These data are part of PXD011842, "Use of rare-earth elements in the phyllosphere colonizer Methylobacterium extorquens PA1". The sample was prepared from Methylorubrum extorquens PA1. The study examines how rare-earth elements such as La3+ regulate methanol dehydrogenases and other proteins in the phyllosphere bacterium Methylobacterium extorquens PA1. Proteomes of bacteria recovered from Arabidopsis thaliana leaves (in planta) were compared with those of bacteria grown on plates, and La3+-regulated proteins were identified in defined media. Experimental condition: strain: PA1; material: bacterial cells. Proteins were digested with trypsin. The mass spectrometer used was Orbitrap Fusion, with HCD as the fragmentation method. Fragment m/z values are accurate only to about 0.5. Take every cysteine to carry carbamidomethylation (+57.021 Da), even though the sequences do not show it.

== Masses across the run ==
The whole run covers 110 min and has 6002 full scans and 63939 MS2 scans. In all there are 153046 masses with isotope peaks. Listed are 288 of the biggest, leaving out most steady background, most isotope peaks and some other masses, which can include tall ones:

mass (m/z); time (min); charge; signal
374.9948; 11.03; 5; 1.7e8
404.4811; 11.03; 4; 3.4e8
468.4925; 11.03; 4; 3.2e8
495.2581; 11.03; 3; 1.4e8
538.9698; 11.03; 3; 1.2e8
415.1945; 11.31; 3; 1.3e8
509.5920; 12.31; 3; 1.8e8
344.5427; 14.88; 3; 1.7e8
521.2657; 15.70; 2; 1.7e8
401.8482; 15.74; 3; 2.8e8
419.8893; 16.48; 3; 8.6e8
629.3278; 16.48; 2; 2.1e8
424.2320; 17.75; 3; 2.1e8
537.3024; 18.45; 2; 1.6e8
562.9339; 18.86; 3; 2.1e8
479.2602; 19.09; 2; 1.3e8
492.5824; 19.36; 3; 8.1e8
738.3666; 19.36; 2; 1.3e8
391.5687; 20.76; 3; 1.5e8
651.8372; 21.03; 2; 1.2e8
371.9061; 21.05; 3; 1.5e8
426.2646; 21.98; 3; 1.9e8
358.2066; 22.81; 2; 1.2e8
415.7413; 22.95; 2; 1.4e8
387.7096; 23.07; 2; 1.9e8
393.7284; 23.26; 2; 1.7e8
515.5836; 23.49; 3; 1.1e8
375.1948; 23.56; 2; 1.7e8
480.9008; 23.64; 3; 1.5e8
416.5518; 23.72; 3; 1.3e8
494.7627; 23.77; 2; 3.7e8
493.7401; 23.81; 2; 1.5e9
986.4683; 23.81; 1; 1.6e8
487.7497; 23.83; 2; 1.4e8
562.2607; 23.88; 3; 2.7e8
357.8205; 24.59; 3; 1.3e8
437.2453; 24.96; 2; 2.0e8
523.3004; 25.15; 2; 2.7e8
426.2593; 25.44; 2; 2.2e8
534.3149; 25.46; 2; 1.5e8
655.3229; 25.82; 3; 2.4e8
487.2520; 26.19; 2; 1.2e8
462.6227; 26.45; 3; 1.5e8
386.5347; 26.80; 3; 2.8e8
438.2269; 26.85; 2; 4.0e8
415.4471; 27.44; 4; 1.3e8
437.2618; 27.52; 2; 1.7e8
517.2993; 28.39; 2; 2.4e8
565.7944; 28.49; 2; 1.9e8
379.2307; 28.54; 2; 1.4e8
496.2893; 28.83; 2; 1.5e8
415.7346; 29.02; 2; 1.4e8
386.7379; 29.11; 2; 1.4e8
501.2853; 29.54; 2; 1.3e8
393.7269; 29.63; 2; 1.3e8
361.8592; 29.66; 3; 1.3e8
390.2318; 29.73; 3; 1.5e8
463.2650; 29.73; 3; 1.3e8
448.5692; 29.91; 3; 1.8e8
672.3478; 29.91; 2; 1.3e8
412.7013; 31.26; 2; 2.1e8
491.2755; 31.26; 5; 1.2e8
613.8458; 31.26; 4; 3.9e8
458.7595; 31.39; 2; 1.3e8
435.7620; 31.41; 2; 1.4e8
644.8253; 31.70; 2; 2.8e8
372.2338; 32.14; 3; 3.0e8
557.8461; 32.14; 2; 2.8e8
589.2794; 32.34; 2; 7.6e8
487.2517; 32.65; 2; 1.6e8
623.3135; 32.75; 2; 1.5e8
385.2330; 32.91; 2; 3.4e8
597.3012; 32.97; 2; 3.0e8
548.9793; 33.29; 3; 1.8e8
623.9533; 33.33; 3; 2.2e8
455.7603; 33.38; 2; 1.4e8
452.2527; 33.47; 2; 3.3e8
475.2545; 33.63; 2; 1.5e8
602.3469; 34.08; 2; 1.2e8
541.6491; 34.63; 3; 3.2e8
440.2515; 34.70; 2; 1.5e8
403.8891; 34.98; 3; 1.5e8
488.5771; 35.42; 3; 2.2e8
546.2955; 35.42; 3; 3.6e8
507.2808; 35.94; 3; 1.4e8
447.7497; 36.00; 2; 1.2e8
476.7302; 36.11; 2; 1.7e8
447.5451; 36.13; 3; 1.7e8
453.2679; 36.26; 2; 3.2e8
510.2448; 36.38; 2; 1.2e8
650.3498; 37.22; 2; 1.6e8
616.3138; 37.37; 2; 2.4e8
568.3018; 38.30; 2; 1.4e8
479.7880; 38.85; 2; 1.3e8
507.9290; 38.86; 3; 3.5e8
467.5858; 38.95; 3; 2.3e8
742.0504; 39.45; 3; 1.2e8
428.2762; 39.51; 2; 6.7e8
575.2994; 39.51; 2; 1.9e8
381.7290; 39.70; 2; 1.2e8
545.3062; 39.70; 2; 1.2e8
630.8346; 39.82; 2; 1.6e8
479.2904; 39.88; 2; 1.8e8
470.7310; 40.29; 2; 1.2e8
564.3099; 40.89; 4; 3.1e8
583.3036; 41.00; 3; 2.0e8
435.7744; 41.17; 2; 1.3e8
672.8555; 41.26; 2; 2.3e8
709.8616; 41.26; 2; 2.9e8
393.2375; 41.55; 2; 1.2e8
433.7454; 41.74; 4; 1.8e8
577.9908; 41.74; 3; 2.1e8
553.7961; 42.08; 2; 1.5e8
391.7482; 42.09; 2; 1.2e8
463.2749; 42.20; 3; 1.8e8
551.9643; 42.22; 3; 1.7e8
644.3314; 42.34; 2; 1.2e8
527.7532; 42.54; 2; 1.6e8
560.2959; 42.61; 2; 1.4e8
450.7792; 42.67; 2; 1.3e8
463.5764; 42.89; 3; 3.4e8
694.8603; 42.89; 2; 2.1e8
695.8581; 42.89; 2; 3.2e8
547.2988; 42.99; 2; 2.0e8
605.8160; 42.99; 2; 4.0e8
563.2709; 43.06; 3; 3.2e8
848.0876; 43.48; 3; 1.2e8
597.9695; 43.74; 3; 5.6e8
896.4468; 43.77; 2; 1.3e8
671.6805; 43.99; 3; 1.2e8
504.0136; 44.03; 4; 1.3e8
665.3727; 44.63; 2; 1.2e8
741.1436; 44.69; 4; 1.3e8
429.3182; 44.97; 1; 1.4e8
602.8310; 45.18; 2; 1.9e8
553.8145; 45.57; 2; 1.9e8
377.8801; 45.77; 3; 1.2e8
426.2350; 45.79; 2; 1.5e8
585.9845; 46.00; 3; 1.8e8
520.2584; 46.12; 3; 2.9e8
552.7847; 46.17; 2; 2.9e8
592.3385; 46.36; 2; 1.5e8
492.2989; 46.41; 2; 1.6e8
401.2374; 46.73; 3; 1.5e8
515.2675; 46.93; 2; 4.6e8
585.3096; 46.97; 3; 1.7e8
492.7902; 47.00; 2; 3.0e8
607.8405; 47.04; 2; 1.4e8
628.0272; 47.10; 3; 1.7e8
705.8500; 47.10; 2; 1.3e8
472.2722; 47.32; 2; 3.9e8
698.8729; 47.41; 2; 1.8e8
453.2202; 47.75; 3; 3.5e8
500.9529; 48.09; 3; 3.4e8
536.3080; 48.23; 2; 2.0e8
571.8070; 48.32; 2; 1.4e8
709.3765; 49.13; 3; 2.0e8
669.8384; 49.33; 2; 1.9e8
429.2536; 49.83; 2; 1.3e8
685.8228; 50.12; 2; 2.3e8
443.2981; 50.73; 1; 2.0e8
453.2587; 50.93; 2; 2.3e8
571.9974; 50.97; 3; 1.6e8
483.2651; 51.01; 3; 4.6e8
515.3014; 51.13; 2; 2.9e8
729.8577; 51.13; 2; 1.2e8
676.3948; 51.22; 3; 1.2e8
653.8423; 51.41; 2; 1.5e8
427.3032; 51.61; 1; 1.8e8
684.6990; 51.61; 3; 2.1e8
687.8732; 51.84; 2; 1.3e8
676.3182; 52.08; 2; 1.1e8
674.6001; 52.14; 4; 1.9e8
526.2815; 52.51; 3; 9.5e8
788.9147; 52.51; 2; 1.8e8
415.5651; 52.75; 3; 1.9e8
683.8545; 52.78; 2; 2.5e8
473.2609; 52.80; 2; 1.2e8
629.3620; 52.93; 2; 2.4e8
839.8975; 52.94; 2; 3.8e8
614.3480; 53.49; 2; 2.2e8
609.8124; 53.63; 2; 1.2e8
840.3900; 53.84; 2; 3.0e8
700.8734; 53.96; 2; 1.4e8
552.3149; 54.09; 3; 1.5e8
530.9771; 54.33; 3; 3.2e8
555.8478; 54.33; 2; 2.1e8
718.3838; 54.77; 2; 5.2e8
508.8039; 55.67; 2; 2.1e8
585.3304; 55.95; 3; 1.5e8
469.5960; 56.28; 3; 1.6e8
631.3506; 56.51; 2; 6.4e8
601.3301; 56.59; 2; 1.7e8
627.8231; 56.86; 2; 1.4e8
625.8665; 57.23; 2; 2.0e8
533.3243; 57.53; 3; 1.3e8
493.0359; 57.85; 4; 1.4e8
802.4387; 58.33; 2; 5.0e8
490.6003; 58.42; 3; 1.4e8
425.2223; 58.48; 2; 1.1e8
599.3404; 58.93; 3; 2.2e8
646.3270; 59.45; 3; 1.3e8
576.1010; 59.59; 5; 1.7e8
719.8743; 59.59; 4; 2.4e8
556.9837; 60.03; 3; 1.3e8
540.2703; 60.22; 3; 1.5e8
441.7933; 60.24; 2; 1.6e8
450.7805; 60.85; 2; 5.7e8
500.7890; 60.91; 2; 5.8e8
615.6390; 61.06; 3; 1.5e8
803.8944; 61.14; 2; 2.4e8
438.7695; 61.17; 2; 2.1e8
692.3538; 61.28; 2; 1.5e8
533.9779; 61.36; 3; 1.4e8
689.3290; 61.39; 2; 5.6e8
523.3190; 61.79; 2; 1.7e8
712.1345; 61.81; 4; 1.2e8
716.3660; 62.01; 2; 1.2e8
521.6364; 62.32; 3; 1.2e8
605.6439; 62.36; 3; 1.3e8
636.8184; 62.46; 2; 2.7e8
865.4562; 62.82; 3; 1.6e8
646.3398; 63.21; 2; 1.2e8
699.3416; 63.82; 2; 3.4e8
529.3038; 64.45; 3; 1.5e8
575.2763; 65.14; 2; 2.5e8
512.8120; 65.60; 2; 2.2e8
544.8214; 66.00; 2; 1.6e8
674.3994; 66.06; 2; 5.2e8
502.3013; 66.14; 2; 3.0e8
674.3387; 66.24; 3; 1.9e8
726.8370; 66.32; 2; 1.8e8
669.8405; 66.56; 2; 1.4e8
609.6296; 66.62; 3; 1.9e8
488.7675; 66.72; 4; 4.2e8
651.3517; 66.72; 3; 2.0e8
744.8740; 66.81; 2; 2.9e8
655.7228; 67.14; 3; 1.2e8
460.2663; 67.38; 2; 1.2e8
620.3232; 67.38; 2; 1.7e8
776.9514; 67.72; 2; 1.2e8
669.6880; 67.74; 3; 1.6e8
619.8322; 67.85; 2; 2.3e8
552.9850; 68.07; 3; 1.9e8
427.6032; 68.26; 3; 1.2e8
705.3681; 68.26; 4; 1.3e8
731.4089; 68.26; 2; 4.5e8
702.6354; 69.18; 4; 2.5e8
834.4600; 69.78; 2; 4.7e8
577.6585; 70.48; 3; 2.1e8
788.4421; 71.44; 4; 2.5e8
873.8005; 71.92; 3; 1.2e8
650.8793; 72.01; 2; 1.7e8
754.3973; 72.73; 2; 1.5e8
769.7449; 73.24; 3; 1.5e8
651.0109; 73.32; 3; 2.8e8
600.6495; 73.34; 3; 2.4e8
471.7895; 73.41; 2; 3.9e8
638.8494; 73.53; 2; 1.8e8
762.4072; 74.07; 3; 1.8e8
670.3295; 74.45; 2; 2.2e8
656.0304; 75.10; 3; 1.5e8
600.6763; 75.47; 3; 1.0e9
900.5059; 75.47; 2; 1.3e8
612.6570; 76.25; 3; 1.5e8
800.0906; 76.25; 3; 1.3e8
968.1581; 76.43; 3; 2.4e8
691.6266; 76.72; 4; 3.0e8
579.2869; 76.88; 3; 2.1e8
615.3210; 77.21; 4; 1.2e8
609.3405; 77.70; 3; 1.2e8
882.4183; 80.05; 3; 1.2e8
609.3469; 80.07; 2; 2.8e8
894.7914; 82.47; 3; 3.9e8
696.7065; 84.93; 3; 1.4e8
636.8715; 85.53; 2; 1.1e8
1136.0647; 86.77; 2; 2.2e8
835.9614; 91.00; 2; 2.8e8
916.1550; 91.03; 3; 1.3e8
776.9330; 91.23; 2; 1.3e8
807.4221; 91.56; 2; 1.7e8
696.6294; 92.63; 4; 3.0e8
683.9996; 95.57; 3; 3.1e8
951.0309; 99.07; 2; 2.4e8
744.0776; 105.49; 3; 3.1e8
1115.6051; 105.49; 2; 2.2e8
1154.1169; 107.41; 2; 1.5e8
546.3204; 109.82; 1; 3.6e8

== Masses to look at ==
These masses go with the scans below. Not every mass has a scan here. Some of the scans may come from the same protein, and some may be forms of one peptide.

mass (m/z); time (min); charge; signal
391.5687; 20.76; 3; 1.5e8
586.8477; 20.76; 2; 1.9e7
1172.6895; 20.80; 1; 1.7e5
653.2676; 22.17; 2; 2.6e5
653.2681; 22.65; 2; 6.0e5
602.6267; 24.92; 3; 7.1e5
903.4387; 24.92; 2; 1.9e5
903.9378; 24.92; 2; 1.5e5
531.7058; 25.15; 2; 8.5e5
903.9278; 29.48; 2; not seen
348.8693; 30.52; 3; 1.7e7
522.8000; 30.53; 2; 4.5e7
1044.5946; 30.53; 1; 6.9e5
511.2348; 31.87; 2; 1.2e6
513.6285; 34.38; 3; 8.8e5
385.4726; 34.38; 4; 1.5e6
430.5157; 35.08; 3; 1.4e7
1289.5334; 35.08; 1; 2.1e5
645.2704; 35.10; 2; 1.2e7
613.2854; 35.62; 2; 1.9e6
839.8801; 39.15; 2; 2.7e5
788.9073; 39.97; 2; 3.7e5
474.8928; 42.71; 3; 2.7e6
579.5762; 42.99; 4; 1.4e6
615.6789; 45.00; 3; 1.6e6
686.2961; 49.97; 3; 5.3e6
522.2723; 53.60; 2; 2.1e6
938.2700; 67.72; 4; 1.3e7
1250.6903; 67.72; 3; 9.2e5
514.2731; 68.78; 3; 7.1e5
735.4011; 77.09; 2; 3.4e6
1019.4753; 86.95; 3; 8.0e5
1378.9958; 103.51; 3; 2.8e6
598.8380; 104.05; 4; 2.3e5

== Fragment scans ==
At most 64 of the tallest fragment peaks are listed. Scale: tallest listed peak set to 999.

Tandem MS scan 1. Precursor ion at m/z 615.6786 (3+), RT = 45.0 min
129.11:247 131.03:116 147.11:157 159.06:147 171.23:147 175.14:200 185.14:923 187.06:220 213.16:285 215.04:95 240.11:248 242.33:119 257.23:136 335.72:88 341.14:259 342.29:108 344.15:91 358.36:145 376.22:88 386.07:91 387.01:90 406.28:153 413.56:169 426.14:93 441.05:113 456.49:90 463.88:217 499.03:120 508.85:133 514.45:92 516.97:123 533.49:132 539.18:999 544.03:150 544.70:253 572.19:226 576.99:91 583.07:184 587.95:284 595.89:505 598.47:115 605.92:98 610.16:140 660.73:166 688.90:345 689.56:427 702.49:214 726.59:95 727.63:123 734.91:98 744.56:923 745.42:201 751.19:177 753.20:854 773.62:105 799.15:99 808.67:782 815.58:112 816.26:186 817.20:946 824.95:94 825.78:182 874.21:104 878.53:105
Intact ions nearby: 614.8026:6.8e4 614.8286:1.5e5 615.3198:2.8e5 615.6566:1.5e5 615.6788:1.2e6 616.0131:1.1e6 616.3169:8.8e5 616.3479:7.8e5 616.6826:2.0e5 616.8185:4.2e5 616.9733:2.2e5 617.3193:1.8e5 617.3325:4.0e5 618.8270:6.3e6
Explained peaks: y(1)+ +K = 147.11, y(4)+ +VPI = 456.49, y(7)+ +GGR = 726.59, y(8)++ +V = 413.56, y(9)++ +T = 463.88, y(10)++ +T = 514.45, y(11)++ +Y = 595.89, y(13)++ +GE = 688.90, y(14)++ +Q = 753.20, y(15)++ +Q = 817.20, b(2)+ +VL = 213.16, b(3)+ +Q = 341.14, y(1)-H2O+ = 129.11, a(2)+ = 185.14
Top hit: VLQQGEYTTVGGRVPIK (prob. 99%)

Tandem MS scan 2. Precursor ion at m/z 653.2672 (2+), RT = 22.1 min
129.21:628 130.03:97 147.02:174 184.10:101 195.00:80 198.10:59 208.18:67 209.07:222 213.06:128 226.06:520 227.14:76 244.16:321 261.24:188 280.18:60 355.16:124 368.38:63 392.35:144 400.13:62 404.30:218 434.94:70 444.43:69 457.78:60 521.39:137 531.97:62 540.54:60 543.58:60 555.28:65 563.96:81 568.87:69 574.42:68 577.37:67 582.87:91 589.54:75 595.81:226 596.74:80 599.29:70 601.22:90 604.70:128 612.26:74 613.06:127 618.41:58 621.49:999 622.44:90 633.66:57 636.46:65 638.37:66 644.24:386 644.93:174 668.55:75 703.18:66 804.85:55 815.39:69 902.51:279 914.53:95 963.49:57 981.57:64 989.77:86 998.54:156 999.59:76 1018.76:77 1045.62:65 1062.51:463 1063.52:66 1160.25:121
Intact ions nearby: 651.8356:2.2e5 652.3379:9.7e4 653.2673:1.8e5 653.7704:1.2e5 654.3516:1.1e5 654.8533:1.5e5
Explained peaks: y(2)+ +NK = 261.24, y(3)+ +M = 392.35, y(4)+ +E = 521.39, y(5)+ +F = 668.55, y(6)+ +M(ox) = 815.39, y(7)+ +S = 902.51, y(8)+ +C = 1062.51, y(8)++ = 531.97, y(9)++ +K = 595.81, b(2)+ +DK = 244.16, b(3)+ +C = 404.30, b(5)+ +SM(ox) = 638.37, b(7)+ +FE = 914.53, y(1)-H2O+ = 129.21, prec-H2O++ = 644.24, y(8)+ 13C = 1063.52
Top hit: DKCSM(ox)FEMNK (prob. 99%)

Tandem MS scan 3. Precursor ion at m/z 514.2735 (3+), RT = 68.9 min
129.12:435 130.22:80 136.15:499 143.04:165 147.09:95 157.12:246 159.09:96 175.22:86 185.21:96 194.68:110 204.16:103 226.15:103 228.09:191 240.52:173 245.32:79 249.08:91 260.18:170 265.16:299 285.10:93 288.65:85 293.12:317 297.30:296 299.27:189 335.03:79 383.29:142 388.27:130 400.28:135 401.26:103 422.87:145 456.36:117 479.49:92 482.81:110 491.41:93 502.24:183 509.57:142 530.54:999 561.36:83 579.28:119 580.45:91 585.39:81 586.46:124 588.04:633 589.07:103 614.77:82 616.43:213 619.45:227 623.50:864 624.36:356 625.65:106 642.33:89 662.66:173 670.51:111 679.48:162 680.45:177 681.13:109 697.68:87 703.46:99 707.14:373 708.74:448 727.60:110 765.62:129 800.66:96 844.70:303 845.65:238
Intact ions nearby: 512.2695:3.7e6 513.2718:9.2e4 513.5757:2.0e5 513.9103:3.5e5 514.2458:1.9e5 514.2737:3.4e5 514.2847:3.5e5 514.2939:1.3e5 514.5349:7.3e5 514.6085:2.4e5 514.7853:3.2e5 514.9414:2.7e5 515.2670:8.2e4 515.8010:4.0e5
Explained peaks: y(1)+ +K = 147.09, y(2)+ +L = 260.18, y(5)+ +PFD = 619.45, y(7)+ +PK = 844.70, y(7)++ = 422.87, y(8)++ +L = 479.49, y(10)++ +EY = 625.65, y(11)++ +Y = 707.14, b(2)+ +GA = 129.12, immonium Y = 136.15
Top hit: GAYEYLPKPFDLK (prob. 99%)

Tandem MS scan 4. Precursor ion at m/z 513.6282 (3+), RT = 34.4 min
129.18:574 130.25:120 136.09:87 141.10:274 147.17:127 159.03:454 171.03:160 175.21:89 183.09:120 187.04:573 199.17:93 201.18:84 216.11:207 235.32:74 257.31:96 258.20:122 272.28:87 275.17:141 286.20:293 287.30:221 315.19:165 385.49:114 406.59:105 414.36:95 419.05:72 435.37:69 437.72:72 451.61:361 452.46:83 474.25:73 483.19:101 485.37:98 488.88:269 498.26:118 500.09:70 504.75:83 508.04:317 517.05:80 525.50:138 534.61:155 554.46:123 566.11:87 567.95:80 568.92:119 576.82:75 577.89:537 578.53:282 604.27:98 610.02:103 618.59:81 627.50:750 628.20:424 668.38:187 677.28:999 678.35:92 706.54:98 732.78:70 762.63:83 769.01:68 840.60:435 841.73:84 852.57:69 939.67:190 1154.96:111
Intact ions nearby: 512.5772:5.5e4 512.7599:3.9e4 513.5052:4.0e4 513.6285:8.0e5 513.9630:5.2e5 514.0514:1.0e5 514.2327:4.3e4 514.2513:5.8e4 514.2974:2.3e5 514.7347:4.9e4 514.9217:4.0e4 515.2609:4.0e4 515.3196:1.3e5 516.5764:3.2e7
Explained peaks: y(1)+ +K = 147.17, y(2)+ +K = 275.17, y(4)+ +HI = 525.50, y(6)+ +WE = 840.60, y(7)+ +V = 939.67, y(8)++ +K = 534.61, y(9)++ +S = 577.89, y(10)++ +V = 627.50, y(10)+++ = 419.05, y(11)++ +V = 677.28, y(11)+++ = 451.61, b(2)+ +GE = 187.04, b(3)+ +V = 286.20, y(1)-H2O+ = 129.18, y(2)-H2O+ = 257.31, y(10)-H2O++ = 618.59, a(3)+ or y(2)-NH3+ = 258.20, y(6)+ 13C = 841.73
Top hit: GEVVSKVWEHIKK (prob. 99%)

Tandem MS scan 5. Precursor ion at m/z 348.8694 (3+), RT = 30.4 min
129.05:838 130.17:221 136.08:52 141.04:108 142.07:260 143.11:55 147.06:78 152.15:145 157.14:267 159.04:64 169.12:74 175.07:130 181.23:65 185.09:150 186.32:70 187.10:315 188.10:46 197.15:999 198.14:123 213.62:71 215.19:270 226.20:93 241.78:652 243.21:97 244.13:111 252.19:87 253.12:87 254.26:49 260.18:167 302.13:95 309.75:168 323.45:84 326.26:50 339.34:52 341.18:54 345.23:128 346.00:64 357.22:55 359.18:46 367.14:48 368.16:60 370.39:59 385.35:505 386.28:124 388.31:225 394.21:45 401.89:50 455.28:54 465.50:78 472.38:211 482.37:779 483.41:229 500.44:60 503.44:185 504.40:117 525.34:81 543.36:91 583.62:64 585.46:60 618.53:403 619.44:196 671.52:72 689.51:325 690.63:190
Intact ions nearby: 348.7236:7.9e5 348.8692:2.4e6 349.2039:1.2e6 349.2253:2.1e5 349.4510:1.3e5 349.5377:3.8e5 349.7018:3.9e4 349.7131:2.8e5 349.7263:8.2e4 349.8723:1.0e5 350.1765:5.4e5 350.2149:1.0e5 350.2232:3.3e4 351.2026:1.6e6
Explained peaks: y(2)+ +LK = 260.18, y(3)+ +K = 388.31, y(4)+ +D = 503.44, y(4)++ = 252.19, y(5)+ +D = 618.53, y(5)++ = 309.75, y(6)+ +A = 689.51, y(6)++ = 345.23, y(7)++ +L = 401.89, y(3)-H2O+ = 370.39, a(2)+ = 215.19, y(5)+ 13C = 619.44, y(6)+ 13C = 690.63
Top hit: EILADDKLK (prob. 99%)

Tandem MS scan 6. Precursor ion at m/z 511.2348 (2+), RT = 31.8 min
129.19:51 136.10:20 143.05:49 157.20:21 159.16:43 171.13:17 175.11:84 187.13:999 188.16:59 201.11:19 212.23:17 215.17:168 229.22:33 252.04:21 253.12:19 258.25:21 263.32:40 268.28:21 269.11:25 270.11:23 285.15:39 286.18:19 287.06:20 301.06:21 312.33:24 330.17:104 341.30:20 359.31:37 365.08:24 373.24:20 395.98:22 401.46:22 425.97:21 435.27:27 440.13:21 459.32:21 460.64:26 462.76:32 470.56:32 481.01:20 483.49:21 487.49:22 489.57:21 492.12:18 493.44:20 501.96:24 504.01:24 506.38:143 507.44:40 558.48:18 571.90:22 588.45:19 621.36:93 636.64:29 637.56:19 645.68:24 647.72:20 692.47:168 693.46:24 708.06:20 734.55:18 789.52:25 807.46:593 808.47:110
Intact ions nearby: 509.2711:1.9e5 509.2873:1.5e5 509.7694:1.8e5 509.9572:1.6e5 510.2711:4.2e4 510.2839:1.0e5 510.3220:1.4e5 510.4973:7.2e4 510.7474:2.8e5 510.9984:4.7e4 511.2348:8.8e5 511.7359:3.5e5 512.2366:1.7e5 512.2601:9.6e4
Explained peaks: y(1)+ +R = 175.11, y(3)+ +ME = 435.27, y(4)+ +A = 506.38, y(5)+ +D = 621.36, y(6)+ +A = 692.47, y(7)+ +D = 807.46, b(2)+ +TL = 215.17, b(3)+ +D = 330.17, b(4)+ +A = 401.46, y(1)-H2O+ = 157.20, b(3)-H2O+ = 312.33, a(2)+ = 187.13, y(4)+ 13C = 507.44, y(6)+ 13C = 693.46, y(7)+ 13C = 808.47
Top hit: TLDADAMER (prob. 99%)

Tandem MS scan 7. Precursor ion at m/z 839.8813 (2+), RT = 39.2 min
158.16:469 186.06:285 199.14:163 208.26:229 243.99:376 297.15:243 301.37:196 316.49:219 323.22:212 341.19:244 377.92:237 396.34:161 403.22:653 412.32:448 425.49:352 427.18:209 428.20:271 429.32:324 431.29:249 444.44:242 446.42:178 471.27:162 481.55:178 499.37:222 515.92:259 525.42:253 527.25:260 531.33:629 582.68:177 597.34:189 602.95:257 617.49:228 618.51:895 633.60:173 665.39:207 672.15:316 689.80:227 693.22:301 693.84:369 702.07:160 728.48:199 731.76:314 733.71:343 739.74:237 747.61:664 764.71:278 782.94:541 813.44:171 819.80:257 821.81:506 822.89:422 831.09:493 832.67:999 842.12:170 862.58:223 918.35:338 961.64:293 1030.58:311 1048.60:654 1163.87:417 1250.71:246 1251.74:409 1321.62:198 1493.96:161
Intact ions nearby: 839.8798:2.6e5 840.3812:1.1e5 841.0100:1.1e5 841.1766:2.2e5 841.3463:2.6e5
Explained peaks: y(3)+ +VER = 403.22, y(5)+ +GA = 531.33, y(6)+ +S = 618.51, y(7)+ +L = 731.76, y(8)+ +T = 832.67, y(9)+ +E = 961.64, y(9)++ = 481.55, y(10)+ +S = 1048.60, y(11)+ +D = 1163.87, y(11)++ = 582.68, y(12)+ +S = 1250.71, y(13)+ +A = 1321.62, y(15)+ +N(deam)G = 1493.96, y(15)++ = 747.61, y(16)++ +A = 782.94, b(2)+ +NA = 186.06, b(3)+ +N(deam) = 301.37, b(5)+ +GA = 429.32, b(4)-NH3+ = 341.19, b(5)-NH3+ = 412.32, b(6)-NH3+ = 499.37, a(2)+ = 158.16, prec-H2O++ = 831.09
Top hit: NAN(deam)GASDSETLSGAVER (prob. 98%)

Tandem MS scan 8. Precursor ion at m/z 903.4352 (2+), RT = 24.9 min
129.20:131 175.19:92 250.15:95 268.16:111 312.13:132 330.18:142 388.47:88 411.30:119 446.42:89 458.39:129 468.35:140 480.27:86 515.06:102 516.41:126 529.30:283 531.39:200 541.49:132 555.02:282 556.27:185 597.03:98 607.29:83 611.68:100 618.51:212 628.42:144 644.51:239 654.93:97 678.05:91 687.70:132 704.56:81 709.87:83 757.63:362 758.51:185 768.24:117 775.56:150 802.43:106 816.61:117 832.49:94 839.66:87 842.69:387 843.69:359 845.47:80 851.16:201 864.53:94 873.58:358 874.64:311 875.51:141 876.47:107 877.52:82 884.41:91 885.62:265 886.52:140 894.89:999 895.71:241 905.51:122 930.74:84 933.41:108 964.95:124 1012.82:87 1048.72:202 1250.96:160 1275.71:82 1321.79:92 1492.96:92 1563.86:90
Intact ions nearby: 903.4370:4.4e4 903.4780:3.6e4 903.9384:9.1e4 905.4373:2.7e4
Relative to scan 7, the neutral mass is about 127.11 Da heavier. Recurring here: that scan's y(5)+, y(6)+, y(8)+, y(10)+ and y(13)+.
Explained peaks: y(1)+ +R = 175.19, y(5)+ = 531.39, y(6)+ +S = 618.51, y(8)+ +TL = 832.49, y(10)+ +SE = 1048.72, y(13)+ +ASD = 1321.79, y(15)+ +NG = 1492.96, y(16)+ +A = 1563.86, y(17)++ +N = 839.66, b(8)+ = 758.51, b(9)+ +S = 845.47, b(13)+ = 1275.71, b(17)++ = 816.61, b(4)-NH3+ = 411.30, b(5)-NH3+ = 468.35, prec-H2O++ = 894.89
Top hit: KNANGASDSETLSGAVER (prob. 99%)

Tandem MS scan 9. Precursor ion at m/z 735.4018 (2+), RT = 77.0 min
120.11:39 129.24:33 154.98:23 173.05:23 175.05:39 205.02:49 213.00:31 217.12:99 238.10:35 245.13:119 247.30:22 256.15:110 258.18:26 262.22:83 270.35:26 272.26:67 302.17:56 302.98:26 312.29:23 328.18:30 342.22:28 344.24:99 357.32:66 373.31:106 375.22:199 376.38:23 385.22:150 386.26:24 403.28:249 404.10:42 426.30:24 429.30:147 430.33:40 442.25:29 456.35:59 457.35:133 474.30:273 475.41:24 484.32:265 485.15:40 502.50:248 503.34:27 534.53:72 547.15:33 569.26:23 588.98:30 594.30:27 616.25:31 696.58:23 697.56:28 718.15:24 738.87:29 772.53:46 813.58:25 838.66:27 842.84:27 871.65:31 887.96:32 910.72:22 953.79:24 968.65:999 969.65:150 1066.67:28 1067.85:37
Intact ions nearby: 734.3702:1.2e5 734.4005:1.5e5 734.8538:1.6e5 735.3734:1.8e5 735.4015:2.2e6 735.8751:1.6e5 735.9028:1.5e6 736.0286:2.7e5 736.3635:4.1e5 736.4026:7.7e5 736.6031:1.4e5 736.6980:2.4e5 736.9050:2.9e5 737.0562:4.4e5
Explained peaks: y(1)+ +R = 175.05, y(2)+ +P = 272.26, y(4)+ +AI = 456.35, y(7)+ +NMA = 772.53, y(8)+ +V = 871.65, y(9)+ +P = 968.65, b(3)+ +TGP = 256.15, b(4)+ +F = 403.28, b(5)+ +V = 502.50, b(3)-H2O+ = 238.10, b(4)-H2O+ = 385.22, b(5)-H2O+ = 484.32, a(4)+ = 375.22, a(5)+ = 474.30, immonium F = 120.11, b(4)+ 13C = 404.10, b(5)-H2O+ 13C = 485.15, b(5)+ 13C = 503.34, y(9)+ 13C = 969.65
Top hit: TGPFVPVNMAAIPR (prob. 99%)

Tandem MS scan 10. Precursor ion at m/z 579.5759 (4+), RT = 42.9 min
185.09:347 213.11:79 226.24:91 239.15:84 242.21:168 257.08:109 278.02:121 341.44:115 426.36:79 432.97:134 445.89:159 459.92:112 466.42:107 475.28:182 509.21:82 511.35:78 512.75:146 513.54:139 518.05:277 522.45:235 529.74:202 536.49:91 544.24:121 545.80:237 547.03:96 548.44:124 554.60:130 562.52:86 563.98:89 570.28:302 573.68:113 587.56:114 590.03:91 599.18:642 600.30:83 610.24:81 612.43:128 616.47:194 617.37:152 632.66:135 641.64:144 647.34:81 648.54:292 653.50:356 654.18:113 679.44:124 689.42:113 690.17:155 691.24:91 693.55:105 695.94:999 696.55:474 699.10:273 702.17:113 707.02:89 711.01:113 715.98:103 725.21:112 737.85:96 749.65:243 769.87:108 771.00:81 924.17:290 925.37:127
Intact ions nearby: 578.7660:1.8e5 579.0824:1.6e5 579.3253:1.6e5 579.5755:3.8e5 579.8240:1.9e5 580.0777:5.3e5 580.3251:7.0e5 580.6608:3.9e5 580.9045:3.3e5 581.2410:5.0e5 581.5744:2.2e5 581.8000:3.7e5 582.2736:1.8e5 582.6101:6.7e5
Compared with scan 1, the neutral mass is about 470.26 Da heavier. The peaks in common include that scan's b(2)+. Shifted by that mass, divided by the ion's charge: scan 1's y(8)++ to 648.54 (y(12)++ here), y(9)++ to 699.10 (y(13)++ here), y(10)++ to 749.65 (y(14)++ here), y(13)++ to 924.17 (y(17)++ here).
Explained peaks: y(10)++ = 570.28, y(11)++ +G = 599.18, y(12)++ +V = 648.54, y(13)++ +T = 699.10, y(14)++ +T = 749.65, y(17)++ +GEY = 924.17, b(2)+ +VL = 213.11, a(2)+ = 185.09
Top hit: VLQQGEYTTVGGRVPIKTNVR (prob. 99%)

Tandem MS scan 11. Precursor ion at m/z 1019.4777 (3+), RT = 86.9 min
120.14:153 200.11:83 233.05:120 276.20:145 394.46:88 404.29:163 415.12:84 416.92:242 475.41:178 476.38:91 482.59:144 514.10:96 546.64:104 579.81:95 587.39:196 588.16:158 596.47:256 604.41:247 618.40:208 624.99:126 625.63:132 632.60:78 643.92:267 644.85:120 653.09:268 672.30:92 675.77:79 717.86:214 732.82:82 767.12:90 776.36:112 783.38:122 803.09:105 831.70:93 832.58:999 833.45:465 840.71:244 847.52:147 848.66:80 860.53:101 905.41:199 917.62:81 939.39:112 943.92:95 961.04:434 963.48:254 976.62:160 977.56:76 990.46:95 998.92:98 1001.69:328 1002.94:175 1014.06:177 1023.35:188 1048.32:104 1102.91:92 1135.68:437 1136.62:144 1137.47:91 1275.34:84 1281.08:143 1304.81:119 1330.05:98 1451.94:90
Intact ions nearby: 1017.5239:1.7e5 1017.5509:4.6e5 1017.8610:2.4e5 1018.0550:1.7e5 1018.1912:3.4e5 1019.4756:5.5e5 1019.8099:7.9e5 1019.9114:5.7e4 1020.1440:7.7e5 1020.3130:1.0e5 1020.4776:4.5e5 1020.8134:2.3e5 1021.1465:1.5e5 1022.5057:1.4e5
Explained peaks: y(2)+ +TR = 276.20, y(3)+ +Q = 404.29, y(4)+ +A = 475.41, y(5)+ +E = 604.41, y(7)+ +PM = 832.58, y(7)++ = 416.92, y(8)+ +M = 963.48, y(8)++ = 482.59, y(10)+ +GD = 1135.68, y(11)++ +I = 624.99, b(7)+ = 776.36, b(8)+ +A = 847.52, b(9)+ +E = 976.62, b(12)++ +GGT = 596.47, b(13)+ +L = 1304.81, b(13)++ = 653.09, b(14)+ +F = 1451.94, b(15)++ +L = 783.38, b(16)++ +D = 840.71, b(17)++ +E = 905.41, b(19)++ +IG = 990.46, b(16)-H2O++ = 831.70, y(5)-NH3+ or b(12)-H2O++ = 587.39, y(26)-H2O+++ or b(18)++ = 961.04, immonium F = 120.14, y(7)+ 13C = 833.45, b(8)+ 13C = 848.66, b(9)+ 13C = 977.56, y(10)+ 13C = 1136.62
Top hit: SAGRFEQAEGGTLFLDEIGDMPMEAQTR (prob. 99%)

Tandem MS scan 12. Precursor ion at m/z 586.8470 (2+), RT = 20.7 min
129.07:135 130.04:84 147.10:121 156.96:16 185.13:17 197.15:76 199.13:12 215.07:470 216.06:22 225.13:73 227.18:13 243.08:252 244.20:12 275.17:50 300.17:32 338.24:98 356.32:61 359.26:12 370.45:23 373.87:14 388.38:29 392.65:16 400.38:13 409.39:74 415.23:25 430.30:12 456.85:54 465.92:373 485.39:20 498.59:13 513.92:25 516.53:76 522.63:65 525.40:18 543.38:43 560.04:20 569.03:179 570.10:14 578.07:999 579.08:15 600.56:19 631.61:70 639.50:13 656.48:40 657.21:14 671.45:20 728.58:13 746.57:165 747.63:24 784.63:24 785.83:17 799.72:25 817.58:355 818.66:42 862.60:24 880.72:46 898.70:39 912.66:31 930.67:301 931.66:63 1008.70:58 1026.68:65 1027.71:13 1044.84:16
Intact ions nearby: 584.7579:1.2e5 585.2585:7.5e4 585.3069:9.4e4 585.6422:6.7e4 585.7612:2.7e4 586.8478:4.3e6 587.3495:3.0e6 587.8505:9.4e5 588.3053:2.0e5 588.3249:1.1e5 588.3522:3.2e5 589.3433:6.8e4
Against scan 5, the neutral mass is about 128.09 Da heavier. Moved by the same mass: that scan's y(2)+ to 388.38 (y(3)+ here), y(3)+ to 516.53 (y(4)+ here), y(4)+ to 631.61 (y(5)+ here), y(5)+ to 746.57 (y(6)+ here), y(6)+ to 817.58 (y(7)+ here).
Explained peaks: y(1)+ +K = 147.10, y(2)+ +K = 275.17, y(3)+ +L = 388.38, y(4)+ +K = 516.53, y(5)+ +D = 631.61, y(6)+ +D = 746.57, y(7)+ +A = 817.58, y(8)+ +L = 930.67, y(8)++ = 465.92, y(9)++ +I = 522.63, b(2)+ +EI = 243.08, b(3)+ +L = 356.32, b(8)+ = 898.70, y(3)-H2O+ = 370.45, y(8)-H2O+ = 912.66, b(2)-H2O+ = 225.13, b(3)-H2O+ = 338.24, b(8)-H2O+ = 880.72, b(9)-H2O+ = 1008.70, a(2)+ = 215.07, prec-H2O++ = 578.07, y(6)+ 13C = 747.63, y(7)+ 13C = 818.66, y(8)+ 13C = 931.66
Top hit: EILADDKLKK (prob. 99%)

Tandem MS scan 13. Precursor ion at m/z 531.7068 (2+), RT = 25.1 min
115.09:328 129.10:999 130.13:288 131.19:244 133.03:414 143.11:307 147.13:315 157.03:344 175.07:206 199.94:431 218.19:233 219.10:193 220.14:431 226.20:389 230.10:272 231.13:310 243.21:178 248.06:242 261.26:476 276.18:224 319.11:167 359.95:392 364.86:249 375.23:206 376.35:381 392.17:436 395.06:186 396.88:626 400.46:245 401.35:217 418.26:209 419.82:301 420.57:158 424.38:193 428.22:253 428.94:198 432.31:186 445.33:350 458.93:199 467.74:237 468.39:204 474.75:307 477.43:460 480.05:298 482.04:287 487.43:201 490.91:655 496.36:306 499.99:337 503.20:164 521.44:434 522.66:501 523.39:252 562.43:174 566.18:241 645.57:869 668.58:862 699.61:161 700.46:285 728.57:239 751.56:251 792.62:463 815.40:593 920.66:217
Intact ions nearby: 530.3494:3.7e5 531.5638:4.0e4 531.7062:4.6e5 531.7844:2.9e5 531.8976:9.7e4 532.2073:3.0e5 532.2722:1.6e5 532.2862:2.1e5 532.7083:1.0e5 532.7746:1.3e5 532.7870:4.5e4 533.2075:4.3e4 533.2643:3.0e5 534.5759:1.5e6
Relative to scan 2, this peptide measures about 243.12 Da lighter. The peaks in common include scan 2's y(2)+, y(3)+, y(4)+, y(5)+ and y(6)+. Shifted by that mass: scan 2's b(5)+ to 395.06 (b(3)+ here).
Explained peaks: y(1)+ +K = 147.13, y(2)+ +N = 261.26, y(3)+ +M = 392.17, y(4)+ +E = 521.44, y(5)+ +F = 668.58, y(6)+ +M(ox) = 815.40, b(2)+ +CS = 248.06, b(3)+ +M(ox) = 395.06, y(1)-H2O+ = 129.10, y(2)-H2O+ = 243.21, y(3)-NH3+ = 375.23, b(2)-H2O+ = 230.10, a(1)+ = 133.03, a(2)+ = 220.14, prec-H2O++ = 522.66
Top hit: CSM(ox)FEMNK (prob. 99%)

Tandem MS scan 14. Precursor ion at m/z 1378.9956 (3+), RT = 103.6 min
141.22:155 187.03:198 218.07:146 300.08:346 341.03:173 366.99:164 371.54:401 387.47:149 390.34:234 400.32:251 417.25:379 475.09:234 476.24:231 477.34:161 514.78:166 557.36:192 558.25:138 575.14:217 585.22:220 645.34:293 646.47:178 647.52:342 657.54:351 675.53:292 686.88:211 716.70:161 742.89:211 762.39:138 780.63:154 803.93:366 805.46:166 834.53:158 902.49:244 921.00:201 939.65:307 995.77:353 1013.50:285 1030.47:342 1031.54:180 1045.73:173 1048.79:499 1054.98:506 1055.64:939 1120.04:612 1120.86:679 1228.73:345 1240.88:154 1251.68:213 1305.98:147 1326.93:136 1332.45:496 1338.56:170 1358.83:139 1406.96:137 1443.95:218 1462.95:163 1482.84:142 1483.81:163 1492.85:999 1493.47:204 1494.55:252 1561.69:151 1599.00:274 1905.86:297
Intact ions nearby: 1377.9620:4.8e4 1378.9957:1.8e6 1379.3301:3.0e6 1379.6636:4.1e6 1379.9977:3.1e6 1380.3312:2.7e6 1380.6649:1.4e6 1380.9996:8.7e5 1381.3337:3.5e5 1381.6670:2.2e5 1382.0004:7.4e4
Explained peaks: y(3)+ +YHR = 475.09, y(5)+ +GL = 645.34, y(23)+++ = 921.00, y(26)++ +GAV = 1494.55, b(3)+ +NAN = 300.08, b(21)++ = 1048.79, b(28)++ = 1492.85, b(28)+++ = 995.77, b(28)-H2O++ = 1483.81
Top hit: NANGASDSETLSGAVERHLADYFSGYRDTLPPPGLYHR via the M+1 peak (prob. 40%); or N(deam)ANGASDSETLSGAVERHLADYFSGYRDTLPPPGLYHR (prob. 5%); or NAN(deam)GASDSETLSGAVERHLADYFSGYRDTLPPPGLYHR (prob. 5%)

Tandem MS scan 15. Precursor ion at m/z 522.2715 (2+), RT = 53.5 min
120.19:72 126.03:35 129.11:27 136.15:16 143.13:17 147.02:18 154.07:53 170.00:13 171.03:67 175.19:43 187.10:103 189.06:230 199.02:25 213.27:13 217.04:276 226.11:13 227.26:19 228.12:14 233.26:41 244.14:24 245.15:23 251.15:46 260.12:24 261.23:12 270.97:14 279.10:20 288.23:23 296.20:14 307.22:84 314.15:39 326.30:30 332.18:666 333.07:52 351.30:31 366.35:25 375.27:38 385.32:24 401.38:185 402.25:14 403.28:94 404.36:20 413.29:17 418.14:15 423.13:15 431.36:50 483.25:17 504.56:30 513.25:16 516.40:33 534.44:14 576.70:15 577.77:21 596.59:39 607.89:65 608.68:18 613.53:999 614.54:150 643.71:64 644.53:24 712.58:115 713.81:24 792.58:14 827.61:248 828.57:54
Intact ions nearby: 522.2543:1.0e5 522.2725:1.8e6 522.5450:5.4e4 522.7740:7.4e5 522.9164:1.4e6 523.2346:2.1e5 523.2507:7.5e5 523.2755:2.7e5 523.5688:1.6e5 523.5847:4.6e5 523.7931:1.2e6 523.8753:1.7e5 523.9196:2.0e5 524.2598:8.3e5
Explained peaks: y(1)+ +R = 175.19, y(2)+ +I = 288.23, y(3)+ +L = 401.38, y(4)+ +D = 516.40, y(5)+ +P = 613.53, y(5)++ = 307.22, y(6)+ +V = 712.58, y(7)+ +D = 827.61, b(2)+ +SE = 217.04, b(3)+ +D = 332.18, b(4)+ +V = 431.36, b(3)-H2O+ = 314.15, a(2)+ = 189.06, a(4)+ = 403.28, y(3)+ 13C = 402.25, y(5)+ 13C = 614.54, y(7)+ 13C = 828.57
Top hit: SEDVPDLIR (prob. 99%)

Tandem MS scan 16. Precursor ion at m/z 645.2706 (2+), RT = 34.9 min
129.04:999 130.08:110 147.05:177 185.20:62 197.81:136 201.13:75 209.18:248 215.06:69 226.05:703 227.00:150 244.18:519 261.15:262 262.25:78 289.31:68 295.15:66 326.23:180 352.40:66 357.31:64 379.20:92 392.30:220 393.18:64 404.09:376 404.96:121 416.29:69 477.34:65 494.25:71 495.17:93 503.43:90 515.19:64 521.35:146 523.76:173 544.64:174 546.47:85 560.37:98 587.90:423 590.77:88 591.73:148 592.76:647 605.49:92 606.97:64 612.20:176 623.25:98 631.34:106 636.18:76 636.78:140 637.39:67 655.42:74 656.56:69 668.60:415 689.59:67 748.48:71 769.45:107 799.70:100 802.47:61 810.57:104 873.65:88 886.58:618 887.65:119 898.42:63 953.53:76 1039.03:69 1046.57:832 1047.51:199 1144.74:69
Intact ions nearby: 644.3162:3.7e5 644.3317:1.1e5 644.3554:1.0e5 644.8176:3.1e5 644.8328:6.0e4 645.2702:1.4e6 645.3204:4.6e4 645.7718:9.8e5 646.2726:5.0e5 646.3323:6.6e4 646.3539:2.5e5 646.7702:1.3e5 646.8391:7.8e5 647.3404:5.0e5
Compared with scan 2, the neutral mass is about 15.99 Da lighter. The peaks in common include that scan's b(2)+, b(3)+, y(2)+, y(3)+, y(4)+ and y(5)+. Shifted by that mass, divided by the ion's charge: scan 2's b(7)+ to 898.42, y(7)+ to 886.58, y(8)+ to 1046.57, y(8)++ to 523.76, y(9)++ to 587.90.
Explained peaks: y(1)+ +K = 147.05, y(2)+ +N = 261.15, y(3)+ +M = 392.30, y(4)+ +E = 521.35, y(5)+ +F = 668.60, y(7)+ +SM = 886.58, y(8)+ +C = 1046.57, y(8)++ = 523.76, y(9)++ +K = 587.90, b(2)+ +DK = 244.18, b(3)+ +C = 404.09, b(6)+ +SMF = 769.45, b(7)+ +E = 898.42, y(1)-H2O+ = 129.04, y(4)-H2O+ = 503.43, b(2)-H2O+ = 226.05, y(3)+ 13C = 393.18, b(3)+ 13C = 404.96, y(7)+ 13C = 887.65, y(8)+ 13C = 1047.51
Top hit: DKCSMFEMNK (prob. 99%)

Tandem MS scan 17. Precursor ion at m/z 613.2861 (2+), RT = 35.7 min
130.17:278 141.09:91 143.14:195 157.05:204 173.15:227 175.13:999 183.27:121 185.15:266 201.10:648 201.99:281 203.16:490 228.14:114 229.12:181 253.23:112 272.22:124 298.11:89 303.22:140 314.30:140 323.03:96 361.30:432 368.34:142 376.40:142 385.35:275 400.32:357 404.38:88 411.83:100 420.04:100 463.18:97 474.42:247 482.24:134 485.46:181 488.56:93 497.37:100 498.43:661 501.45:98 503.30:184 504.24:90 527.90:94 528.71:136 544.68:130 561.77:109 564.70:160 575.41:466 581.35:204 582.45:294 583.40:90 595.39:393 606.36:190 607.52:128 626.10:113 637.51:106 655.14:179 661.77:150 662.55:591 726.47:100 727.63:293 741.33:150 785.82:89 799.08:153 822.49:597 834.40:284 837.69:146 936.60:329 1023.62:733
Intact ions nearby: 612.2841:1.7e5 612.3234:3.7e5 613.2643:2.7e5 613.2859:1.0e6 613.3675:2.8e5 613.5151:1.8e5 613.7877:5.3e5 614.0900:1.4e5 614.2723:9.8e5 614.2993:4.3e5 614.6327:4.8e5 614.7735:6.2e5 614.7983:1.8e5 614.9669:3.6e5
Explained peaks: y(2)+ +WR = 361.30, y(3)+ +L = 474.42, y(4)+ +T = 575.41, y(5)+ +S = 662.55, y(6)+ +C = 822.49, y(6)++ = 411.83, y(7)+ +N = 936.60, y(8)+ +S = 1023.62, b(2)+ +TT = 203.16, b(4)+ +SN = 404.38, b(2)-H2O+ = 185.15, b(3)-H2O+ = 272.22, y(1)+ or a(2)+ = 175.13
Top hit: TTSNCSTLWR (prob. 99%)

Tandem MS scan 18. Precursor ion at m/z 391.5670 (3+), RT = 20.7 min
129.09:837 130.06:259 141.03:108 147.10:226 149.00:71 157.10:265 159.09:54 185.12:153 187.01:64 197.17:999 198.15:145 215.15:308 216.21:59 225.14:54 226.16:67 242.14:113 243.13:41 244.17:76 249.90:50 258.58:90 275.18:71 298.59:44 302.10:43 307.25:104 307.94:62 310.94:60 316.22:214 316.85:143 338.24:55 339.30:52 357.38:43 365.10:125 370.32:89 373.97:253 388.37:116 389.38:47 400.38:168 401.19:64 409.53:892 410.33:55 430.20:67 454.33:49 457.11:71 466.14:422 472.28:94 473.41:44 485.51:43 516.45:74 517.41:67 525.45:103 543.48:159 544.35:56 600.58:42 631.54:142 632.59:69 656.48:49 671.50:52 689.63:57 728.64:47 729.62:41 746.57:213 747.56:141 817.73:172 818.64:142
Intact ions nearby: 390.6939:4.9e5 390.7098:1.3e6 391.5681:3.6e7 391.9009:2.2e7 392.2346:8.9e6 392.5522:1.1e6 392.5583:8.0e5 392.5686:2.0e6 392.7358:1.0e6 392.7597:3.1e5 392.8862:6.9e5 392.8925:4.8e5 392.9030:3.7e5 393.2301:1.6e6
The same neutral mass as scan 12, in a different charge state and at about the same time. Shared peaks include scan 12's y(1)+, y(3)+, y(4)+, y(5)+, y(6)+, y(7)+ and y(8)++.
Explained peaks: y(1)+ +K = 147.10, y(3)+ +LK = 388.37, y(4)+ +K = 516.45, y(5)+ +D = 631.54, y(5)++ = 316.22, y(6)+ +D = 746.57, y(6)++ = 373.97, y(7)+ +A = 817.73, y(7)++ = 409.53, y(8)++ +L = 466.14, y(3)-H2O+ = 370.32, y(7)-H2O++ = 400.38, a(2)+ = 215.15, y(5)+ 13C = 632.59
Top hit: EILADDKLKK (prob. 99%)

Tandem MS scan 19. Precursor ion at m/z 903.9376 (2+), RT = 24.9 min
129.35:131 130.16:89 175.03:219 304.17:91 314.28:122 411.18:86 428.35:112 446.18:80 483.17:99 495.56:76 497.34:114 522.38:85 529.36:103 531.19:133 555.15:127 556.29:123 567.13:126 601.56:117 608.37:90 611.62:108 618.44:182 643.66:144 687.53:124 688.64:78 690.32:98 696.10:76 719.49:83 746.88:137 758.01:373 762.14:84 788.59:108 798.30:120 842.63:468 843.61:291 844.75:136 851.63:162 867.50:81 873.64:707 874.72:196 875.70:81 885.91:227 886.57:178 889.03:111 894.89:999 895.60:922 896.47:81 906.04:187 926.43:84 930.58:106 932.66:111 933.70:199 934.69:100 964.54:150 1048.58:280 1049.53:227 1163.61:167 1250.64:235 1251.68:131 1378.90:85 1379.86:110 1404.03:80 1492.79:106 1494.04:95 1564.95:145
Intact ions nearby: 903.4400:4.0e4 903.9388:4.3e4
Explained peaks: y(1)+ +R = 175.03, y(2)+ +E = 304.17, y(5)+ +GAV = 531.19, y(6)+ +S = 618.44, y(10)+ = 1048.58, y(11)+ +D = 1163.61, y(12)+ +S = 1250.64, y(14)+ +GA = 1378.90, y(15)+ +N = 1492.79, y(15)++ = 746.88, b(3)+ +KNA = 314.28, b(4)+ +N = 428.35, b(8)+ = 758.01, b(4)-NH3+ = 411.18, prec-H2O++ = 894.89, y(10)+ 13C = 1049.53, y(12)+ 13C = 1251.68
Top hit: KNANGASDSETLSGAVER via the M+1 peak (prob. 99%)

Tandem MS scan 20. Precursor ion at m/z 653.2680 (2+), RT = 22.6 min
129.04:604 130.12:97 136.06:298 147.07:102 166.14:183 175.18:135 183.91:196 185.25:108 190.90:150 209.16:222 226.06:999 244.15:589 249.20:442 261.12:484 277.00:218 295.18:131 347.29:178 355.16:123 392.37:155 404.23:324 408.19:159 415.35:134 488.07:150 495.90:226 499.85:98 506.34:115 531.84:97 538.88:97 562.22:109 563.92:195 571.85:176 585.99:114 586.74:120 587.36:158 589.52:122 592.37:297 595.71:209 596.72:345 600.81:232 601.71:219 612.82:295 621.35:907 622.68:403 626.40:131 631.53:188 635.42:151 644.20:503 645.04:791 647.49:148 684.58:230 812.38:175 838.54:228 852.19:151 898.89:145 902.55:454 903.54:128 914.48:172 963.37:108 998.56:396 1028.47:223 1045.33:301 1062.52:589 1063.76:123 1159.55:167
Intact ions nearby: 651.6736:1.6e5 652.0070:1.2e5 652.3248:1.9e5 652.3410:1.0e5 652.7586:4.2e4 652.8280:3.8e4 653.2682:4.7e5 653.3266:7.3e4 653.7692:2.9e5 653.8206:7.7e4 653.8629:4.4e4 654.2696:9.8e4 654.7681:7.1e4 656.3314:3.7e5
The same precursor as scan 2. The peaks in common include that scan's b(2)+, b(3)+, b(7)+, y(2)+, y(3)+, y(7)+, y(8)+ and y(8)++.
Explained peaks: y(1)+ +K = 147.07, y(2)+ +N = 261.12, y(3)+ +M = 392.37, y(6)++ +M(ox)FE = 408.19, y(7)+ +S = 902.55, y(8)+ +C = 1062.52, y(8)++ = 531.84, b(2)+ +DK = 244.15, b(3)+ +C = 404.23, b(7)+ = 914.48, b(8)+ +M = 1045.33, b(9)+ +N = 1159.55, y(1)-H2O+ = 129.04, b(2)-H2O+ = 226.06, b(8)-NH3+ = 1028.47, prec-H2O++ = 644.20, y(7)+ 13C = 903.54
Top hit: DKCSM(ox)FEMNK (prob. 60%); or DKCSMFEM(ox)NK (prob. 35%)
Same sequence; the site is what is uncertain.

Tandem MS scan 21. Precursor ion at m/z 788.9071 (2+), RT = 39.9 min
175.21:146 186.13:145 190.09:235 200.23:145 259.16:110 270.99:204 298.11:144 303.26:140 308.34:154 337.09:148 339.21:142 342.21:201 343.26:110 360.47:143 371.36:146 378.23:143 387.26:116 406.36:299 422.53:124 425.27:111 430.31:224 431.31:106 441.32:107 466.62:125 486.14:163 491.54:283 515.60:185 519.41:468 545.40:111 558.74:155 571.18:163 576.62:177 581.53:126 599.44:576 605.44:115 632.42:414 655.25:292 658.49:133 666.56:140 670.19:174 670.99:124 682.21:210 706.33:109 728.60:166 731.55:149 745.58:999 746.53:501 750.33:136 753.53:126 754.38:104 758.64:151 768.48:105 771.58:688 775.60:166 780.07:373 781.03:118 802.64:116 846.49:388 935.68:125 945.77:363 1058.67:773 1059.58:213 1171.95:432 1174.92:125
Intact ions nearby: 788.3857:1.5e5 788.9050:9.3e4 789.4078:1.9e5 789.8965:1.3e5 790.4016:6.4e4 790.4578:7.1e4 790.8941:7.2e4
Explained peaks: y(1)+ +R = 175.21, y(4)+ +AAI = 430.31, y(5)+ +D = 545.40, y(7)+ +DD = 775.60, y(8)+ +A = 846.49, y(9)+ +V = 945.77, y(10)+ +I = 1058.67, y(11)+ +I = 1171.95, y(12)++ +H = 655.25, b(4)+ = 406.36, b(5)+ +I = 519.41, b(6)+ +I = 632.42, b(7)+ +V = 731.55, b(8)+ +A = 802.64, a(4)+ = 378.23, a(5)+ = 491.54, prec-H2O++ = 780.07, y(10)+ 13C = 1059.58
Top hit: PNGHIIVADDDAAIR (prob. 99%)

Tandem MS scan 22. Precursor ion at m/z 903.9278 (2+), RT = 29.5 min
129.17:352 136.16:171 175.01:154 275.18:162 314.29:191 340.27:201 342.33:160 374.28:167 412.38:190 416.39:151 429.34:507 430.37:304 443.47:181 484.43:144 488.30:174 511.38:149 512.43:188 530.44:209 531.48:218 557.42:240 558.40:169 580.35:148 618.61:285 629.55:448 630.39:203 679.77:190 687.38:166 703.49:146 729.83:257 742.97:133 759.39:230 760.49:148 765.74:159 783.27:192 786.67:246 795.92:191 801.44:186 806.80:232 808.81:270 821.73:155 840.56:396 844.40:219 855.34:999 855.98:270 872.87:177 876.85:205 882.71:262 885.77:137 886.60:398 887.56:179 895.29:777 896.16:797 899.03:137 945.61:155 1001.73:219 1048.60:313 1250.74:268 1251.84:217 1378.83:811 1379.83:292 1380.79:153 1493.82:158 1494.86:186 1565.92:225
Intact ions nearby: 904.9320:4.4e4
Relative to scan 8, this peptide measures about 0.99 Da heavier. Shared peaks include scan 8's y(1)+, y(5)+, y(6)+ and y(10)+.
Explained peaks: y(1)+ +R = 175.01, y(5)+ = 531.48, y(6)+ +S = 618.61, y(10)+ = 1048.60, y(12)+ +SD = 1250.74, y(14)+ +GA = 1378.83, y(15)+ +N(deam) = 1493.82, y(16)++ +A = 783.27, b(3)+ +KNA = 314.29, b(4)+ +N(deam) = 429.34, b(6)+ +GA = 557.42, b(8)+ +SD = 759.39, b(4)-NH3+ = 412.38, prec-H2O++ = 895.29, b(8)+ 13C = 760.49, y(12)+ 13C = 1251.84, y(14)+ 13C = 1379.83
Top hit: KNAN(deam)GASDSETLSGAVER (prob. 98%)

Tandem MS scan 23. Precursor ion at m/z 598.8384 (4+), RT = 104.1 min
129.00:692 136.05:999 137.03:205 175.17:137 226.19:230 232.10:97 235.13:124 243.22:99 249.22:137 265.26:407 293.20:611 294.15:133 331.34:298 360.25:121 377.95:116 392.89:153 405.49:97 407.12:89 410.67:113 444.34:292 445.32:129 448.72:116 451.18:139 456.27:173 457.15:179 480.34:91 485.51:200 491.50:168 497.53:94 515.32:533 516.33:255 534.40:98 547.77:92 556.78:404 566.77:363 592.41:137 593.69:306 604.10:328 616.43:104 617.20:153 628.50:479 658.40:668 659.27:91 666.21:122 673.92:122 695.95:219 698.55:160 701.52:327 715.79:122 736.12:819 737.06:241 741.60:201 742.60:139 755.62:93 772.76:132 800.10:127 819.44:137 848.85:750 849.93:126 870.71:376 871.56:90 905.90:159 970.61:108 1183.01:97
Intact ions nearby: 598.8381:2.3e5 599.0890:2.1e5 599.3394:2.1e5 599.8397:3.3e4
Explained peaks: y(1)+ +R = 175.17, y(2)+ +G = 232.10, y(3)+ +V = 331.34, y(4)+ +I = 444.34, y(5)+ +A = 515.32, y(6)+ +I = 628.50, y(7)+ +L = 741.60, y(8)+ +E = 870.71, y(10)++ +LK = 556.78, y(13)++ +PFD = 736.12, y(14)++ +K = 800.10, y(15)++ +P = 848.85, y(16)+++ +L = 604.10, y(17)+++ +Y = 658.40, y(18)+++ +E = 701.52, y(19)+++ +Y = 755.62, b(2)+ +GA = 129.00, immonium Y = 136.05, y(8)+ 13C = 871.56
Top hit: GAYEYLPKPFDLKELIAIVGR (prob. 99%)

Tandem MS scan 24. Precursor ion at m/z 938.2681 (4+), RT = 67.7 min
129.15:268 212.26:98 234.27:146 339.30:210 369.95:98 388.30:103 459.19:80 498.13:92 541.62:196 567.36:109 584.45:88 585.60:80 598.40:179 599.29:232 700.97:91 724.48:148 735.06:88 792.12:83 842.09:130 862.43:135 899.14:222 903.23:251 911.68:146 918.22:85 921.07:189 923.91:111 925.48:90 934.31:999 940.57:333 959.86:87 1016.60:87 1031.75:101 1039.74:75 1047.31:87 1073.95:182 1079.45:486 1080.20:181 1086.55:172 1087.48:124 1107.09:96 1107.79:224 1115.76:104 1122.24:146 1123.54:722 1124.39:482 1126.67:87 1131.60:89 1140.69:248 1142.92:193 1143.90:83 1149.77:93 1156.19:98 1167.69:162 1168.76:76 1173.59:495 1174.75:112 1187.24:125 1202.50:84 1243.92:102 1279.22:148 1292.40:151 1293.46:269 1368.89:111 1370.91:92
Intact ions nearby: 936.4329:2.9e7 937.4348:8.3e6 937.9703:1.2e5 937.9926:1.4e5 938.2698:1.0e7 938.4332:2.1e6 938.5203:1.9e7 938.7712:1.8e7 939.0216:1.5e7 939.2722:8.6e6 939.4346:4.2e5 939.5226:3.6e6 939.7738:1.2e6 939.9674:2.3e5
Explained peaks: y(2)+ +SK = 234.27, y(10)++ = 541.62, y(11)++ +N = 598.40, y(18)++ = 918.22, y(22)++ = 1123.54, y(23)++ +K = 1187.24, y(23)+++ = 792.12, y(24)++ +L = 1243.92, y(25)++ +P = 1292.40, b(5)+ = 388.30, b(10)+ = 911.68, b(11)+ +Q = 1039.74, b(12)+ +Q = 1167.69, b(12)++ = 584.45, b(21)+++ = 700.97, b(22)++ +A = 1086.55, b(23)++ +I = 1142.92, b(33)+++ = 1107.09, y(1)-H2O+ = 129.15, b(12)+ 13C = 1168.76
Top hit: AASGTKPNALQQPLKPSPELAAIVGDNPLPRGEVVSK (prob. 90%)

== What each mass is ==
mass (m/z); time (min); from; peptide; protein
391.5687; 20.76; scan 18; EILADDKLKK; DM2 domain-containing protein (A0A1S1P1F2)
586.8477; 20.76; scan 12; EILADDKLKK; DM2 domain-containing protein (A0A1S1P1F2)
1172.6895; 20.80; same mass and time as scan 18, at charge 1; EILADDKLKK; DM2 domain-containing protein (A0A1S1P1F2)
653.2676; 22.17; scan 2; DKCSM(ox)FEMNK; DM2 domain-containing protein (A0A1S1P1F2)
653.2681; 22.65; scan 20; DKCSM(ox)FEMNK (site uncertain); DM2 domain-containing protein (A0A1S1P1F2)
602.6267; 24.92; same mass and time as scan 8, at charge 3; KNANGASDSETLSGAVER; glnG
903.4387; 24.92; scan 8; KNANGASDSETLSGAVER; glnG
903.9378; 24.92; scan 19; KNANGASDSETLSGAVER via the M+1 peak; glnG
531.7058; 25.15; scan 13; CSM(ox)FEMNK; DM2 domain-containing protein (A0A1S1P1F2)
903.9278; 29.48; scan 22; KNAN(deam)GASDSETLSGAVER; glnG
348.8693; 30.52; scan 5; EILADDKLK; DM2 domain-containing protein (A0A1S1P1F2)
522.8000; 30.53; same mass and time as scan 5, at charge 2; EILADDKLK; DM2 domain-containing protein (A0A1S1P1F2)
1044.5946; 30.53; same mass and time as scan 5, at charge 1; EILADDKLK; DM2 domain-containing protein (A0A1S1P1F2)
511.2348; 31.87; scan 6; TLDADAMER; glnG
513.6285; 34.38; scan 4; GEVVSKVWEHIKK; DM2 domain-containing protein (A0A1S1P1F2)
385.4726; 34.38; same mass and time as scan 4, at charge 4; GEVVSKVWEHIKK; DM2 domain-containing protein (A0A1S1P1F2)
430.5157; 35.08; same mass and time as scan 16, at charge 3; DKCSMFEMNK; DM2 domain-containing protein (A0A1S1P1F2)
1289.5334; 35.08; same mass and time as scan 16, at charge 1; DKCSMFEMNK; DM2 domain-containing protein (A0A1S1P1F2)
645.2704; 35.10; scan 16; DKCSMFEMNK; DM2 domain-containing protein (A0A1S1P1F2)
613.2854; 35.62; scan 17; TTSNCSTLWR; glnG
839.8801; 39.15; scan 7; NAN(deam)GASDSETLSGAVER; glnG
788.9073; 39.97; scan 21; PNGHIIVADDDAAIR; glnG
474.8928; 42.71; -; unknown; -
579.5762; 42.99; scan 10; VLQQGEYTTVGGRVPIKTNVR; glnG
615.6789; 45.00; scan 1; VLQQGEYTTVGGRVPIK; glnG
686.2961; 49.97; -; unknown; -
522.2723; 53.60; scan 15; SEDVPDLIR; glnG
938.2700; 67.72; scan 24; AASGTKPNALQQPLKPSPELAAIVGDNPLPRGEVVSK; DM2 domain-containing protein (A0A1S1P1F2)
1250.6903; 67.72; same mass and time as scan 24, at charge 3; AASGTKPNALQQPLKPSPELAAIVGDNPLPRGEVVSK; DM2 domain-containing protein (A0A1S1P1F2)
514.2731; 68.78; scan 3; GAYEYLPKPFDLK; glnG
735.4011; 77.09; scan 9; TGPFVPVNMAAIPR; glnG
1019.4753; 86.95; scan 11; SAGRFEQAEGGTLFLDEIGDMPMEAQTR; glnG
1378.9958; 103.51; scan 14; NANGASDSETLSGAVERHLADYFSGYRDTLPPPGLYHR via the M+1 peak (only a guess); glnG, if the peptide is right
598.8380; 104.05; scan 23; GAYEYLPKPFDLKELIAIVGR; glnG

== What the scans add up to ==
- Scans 1, 3, 6, 7, 8, 9, 10, 11, 15, 17, 19, 21, 22 and 23: 12 peptides of DNA-binding transcriptional regulator NtrC (glnG, A0A1S1P8H2, Methylorubrum extorquens). These scans cover residues 2-16, 32-41, 97-117, 188-201, 223-250, 254-274, 314-322, 337-345 and 401-418 of its 490 residues. Scan 14 may belong here too.
- Scans 2, 4, 5, 12, 13, 16, 18, 20 and 24: 6 peptides of DM2 domain-containing protein (BK022_22630, A0A1S1P1F2, Methylorubrum extorquens). These scans cover residues 25-68, 79-88 and 93-102 of its 110 residues.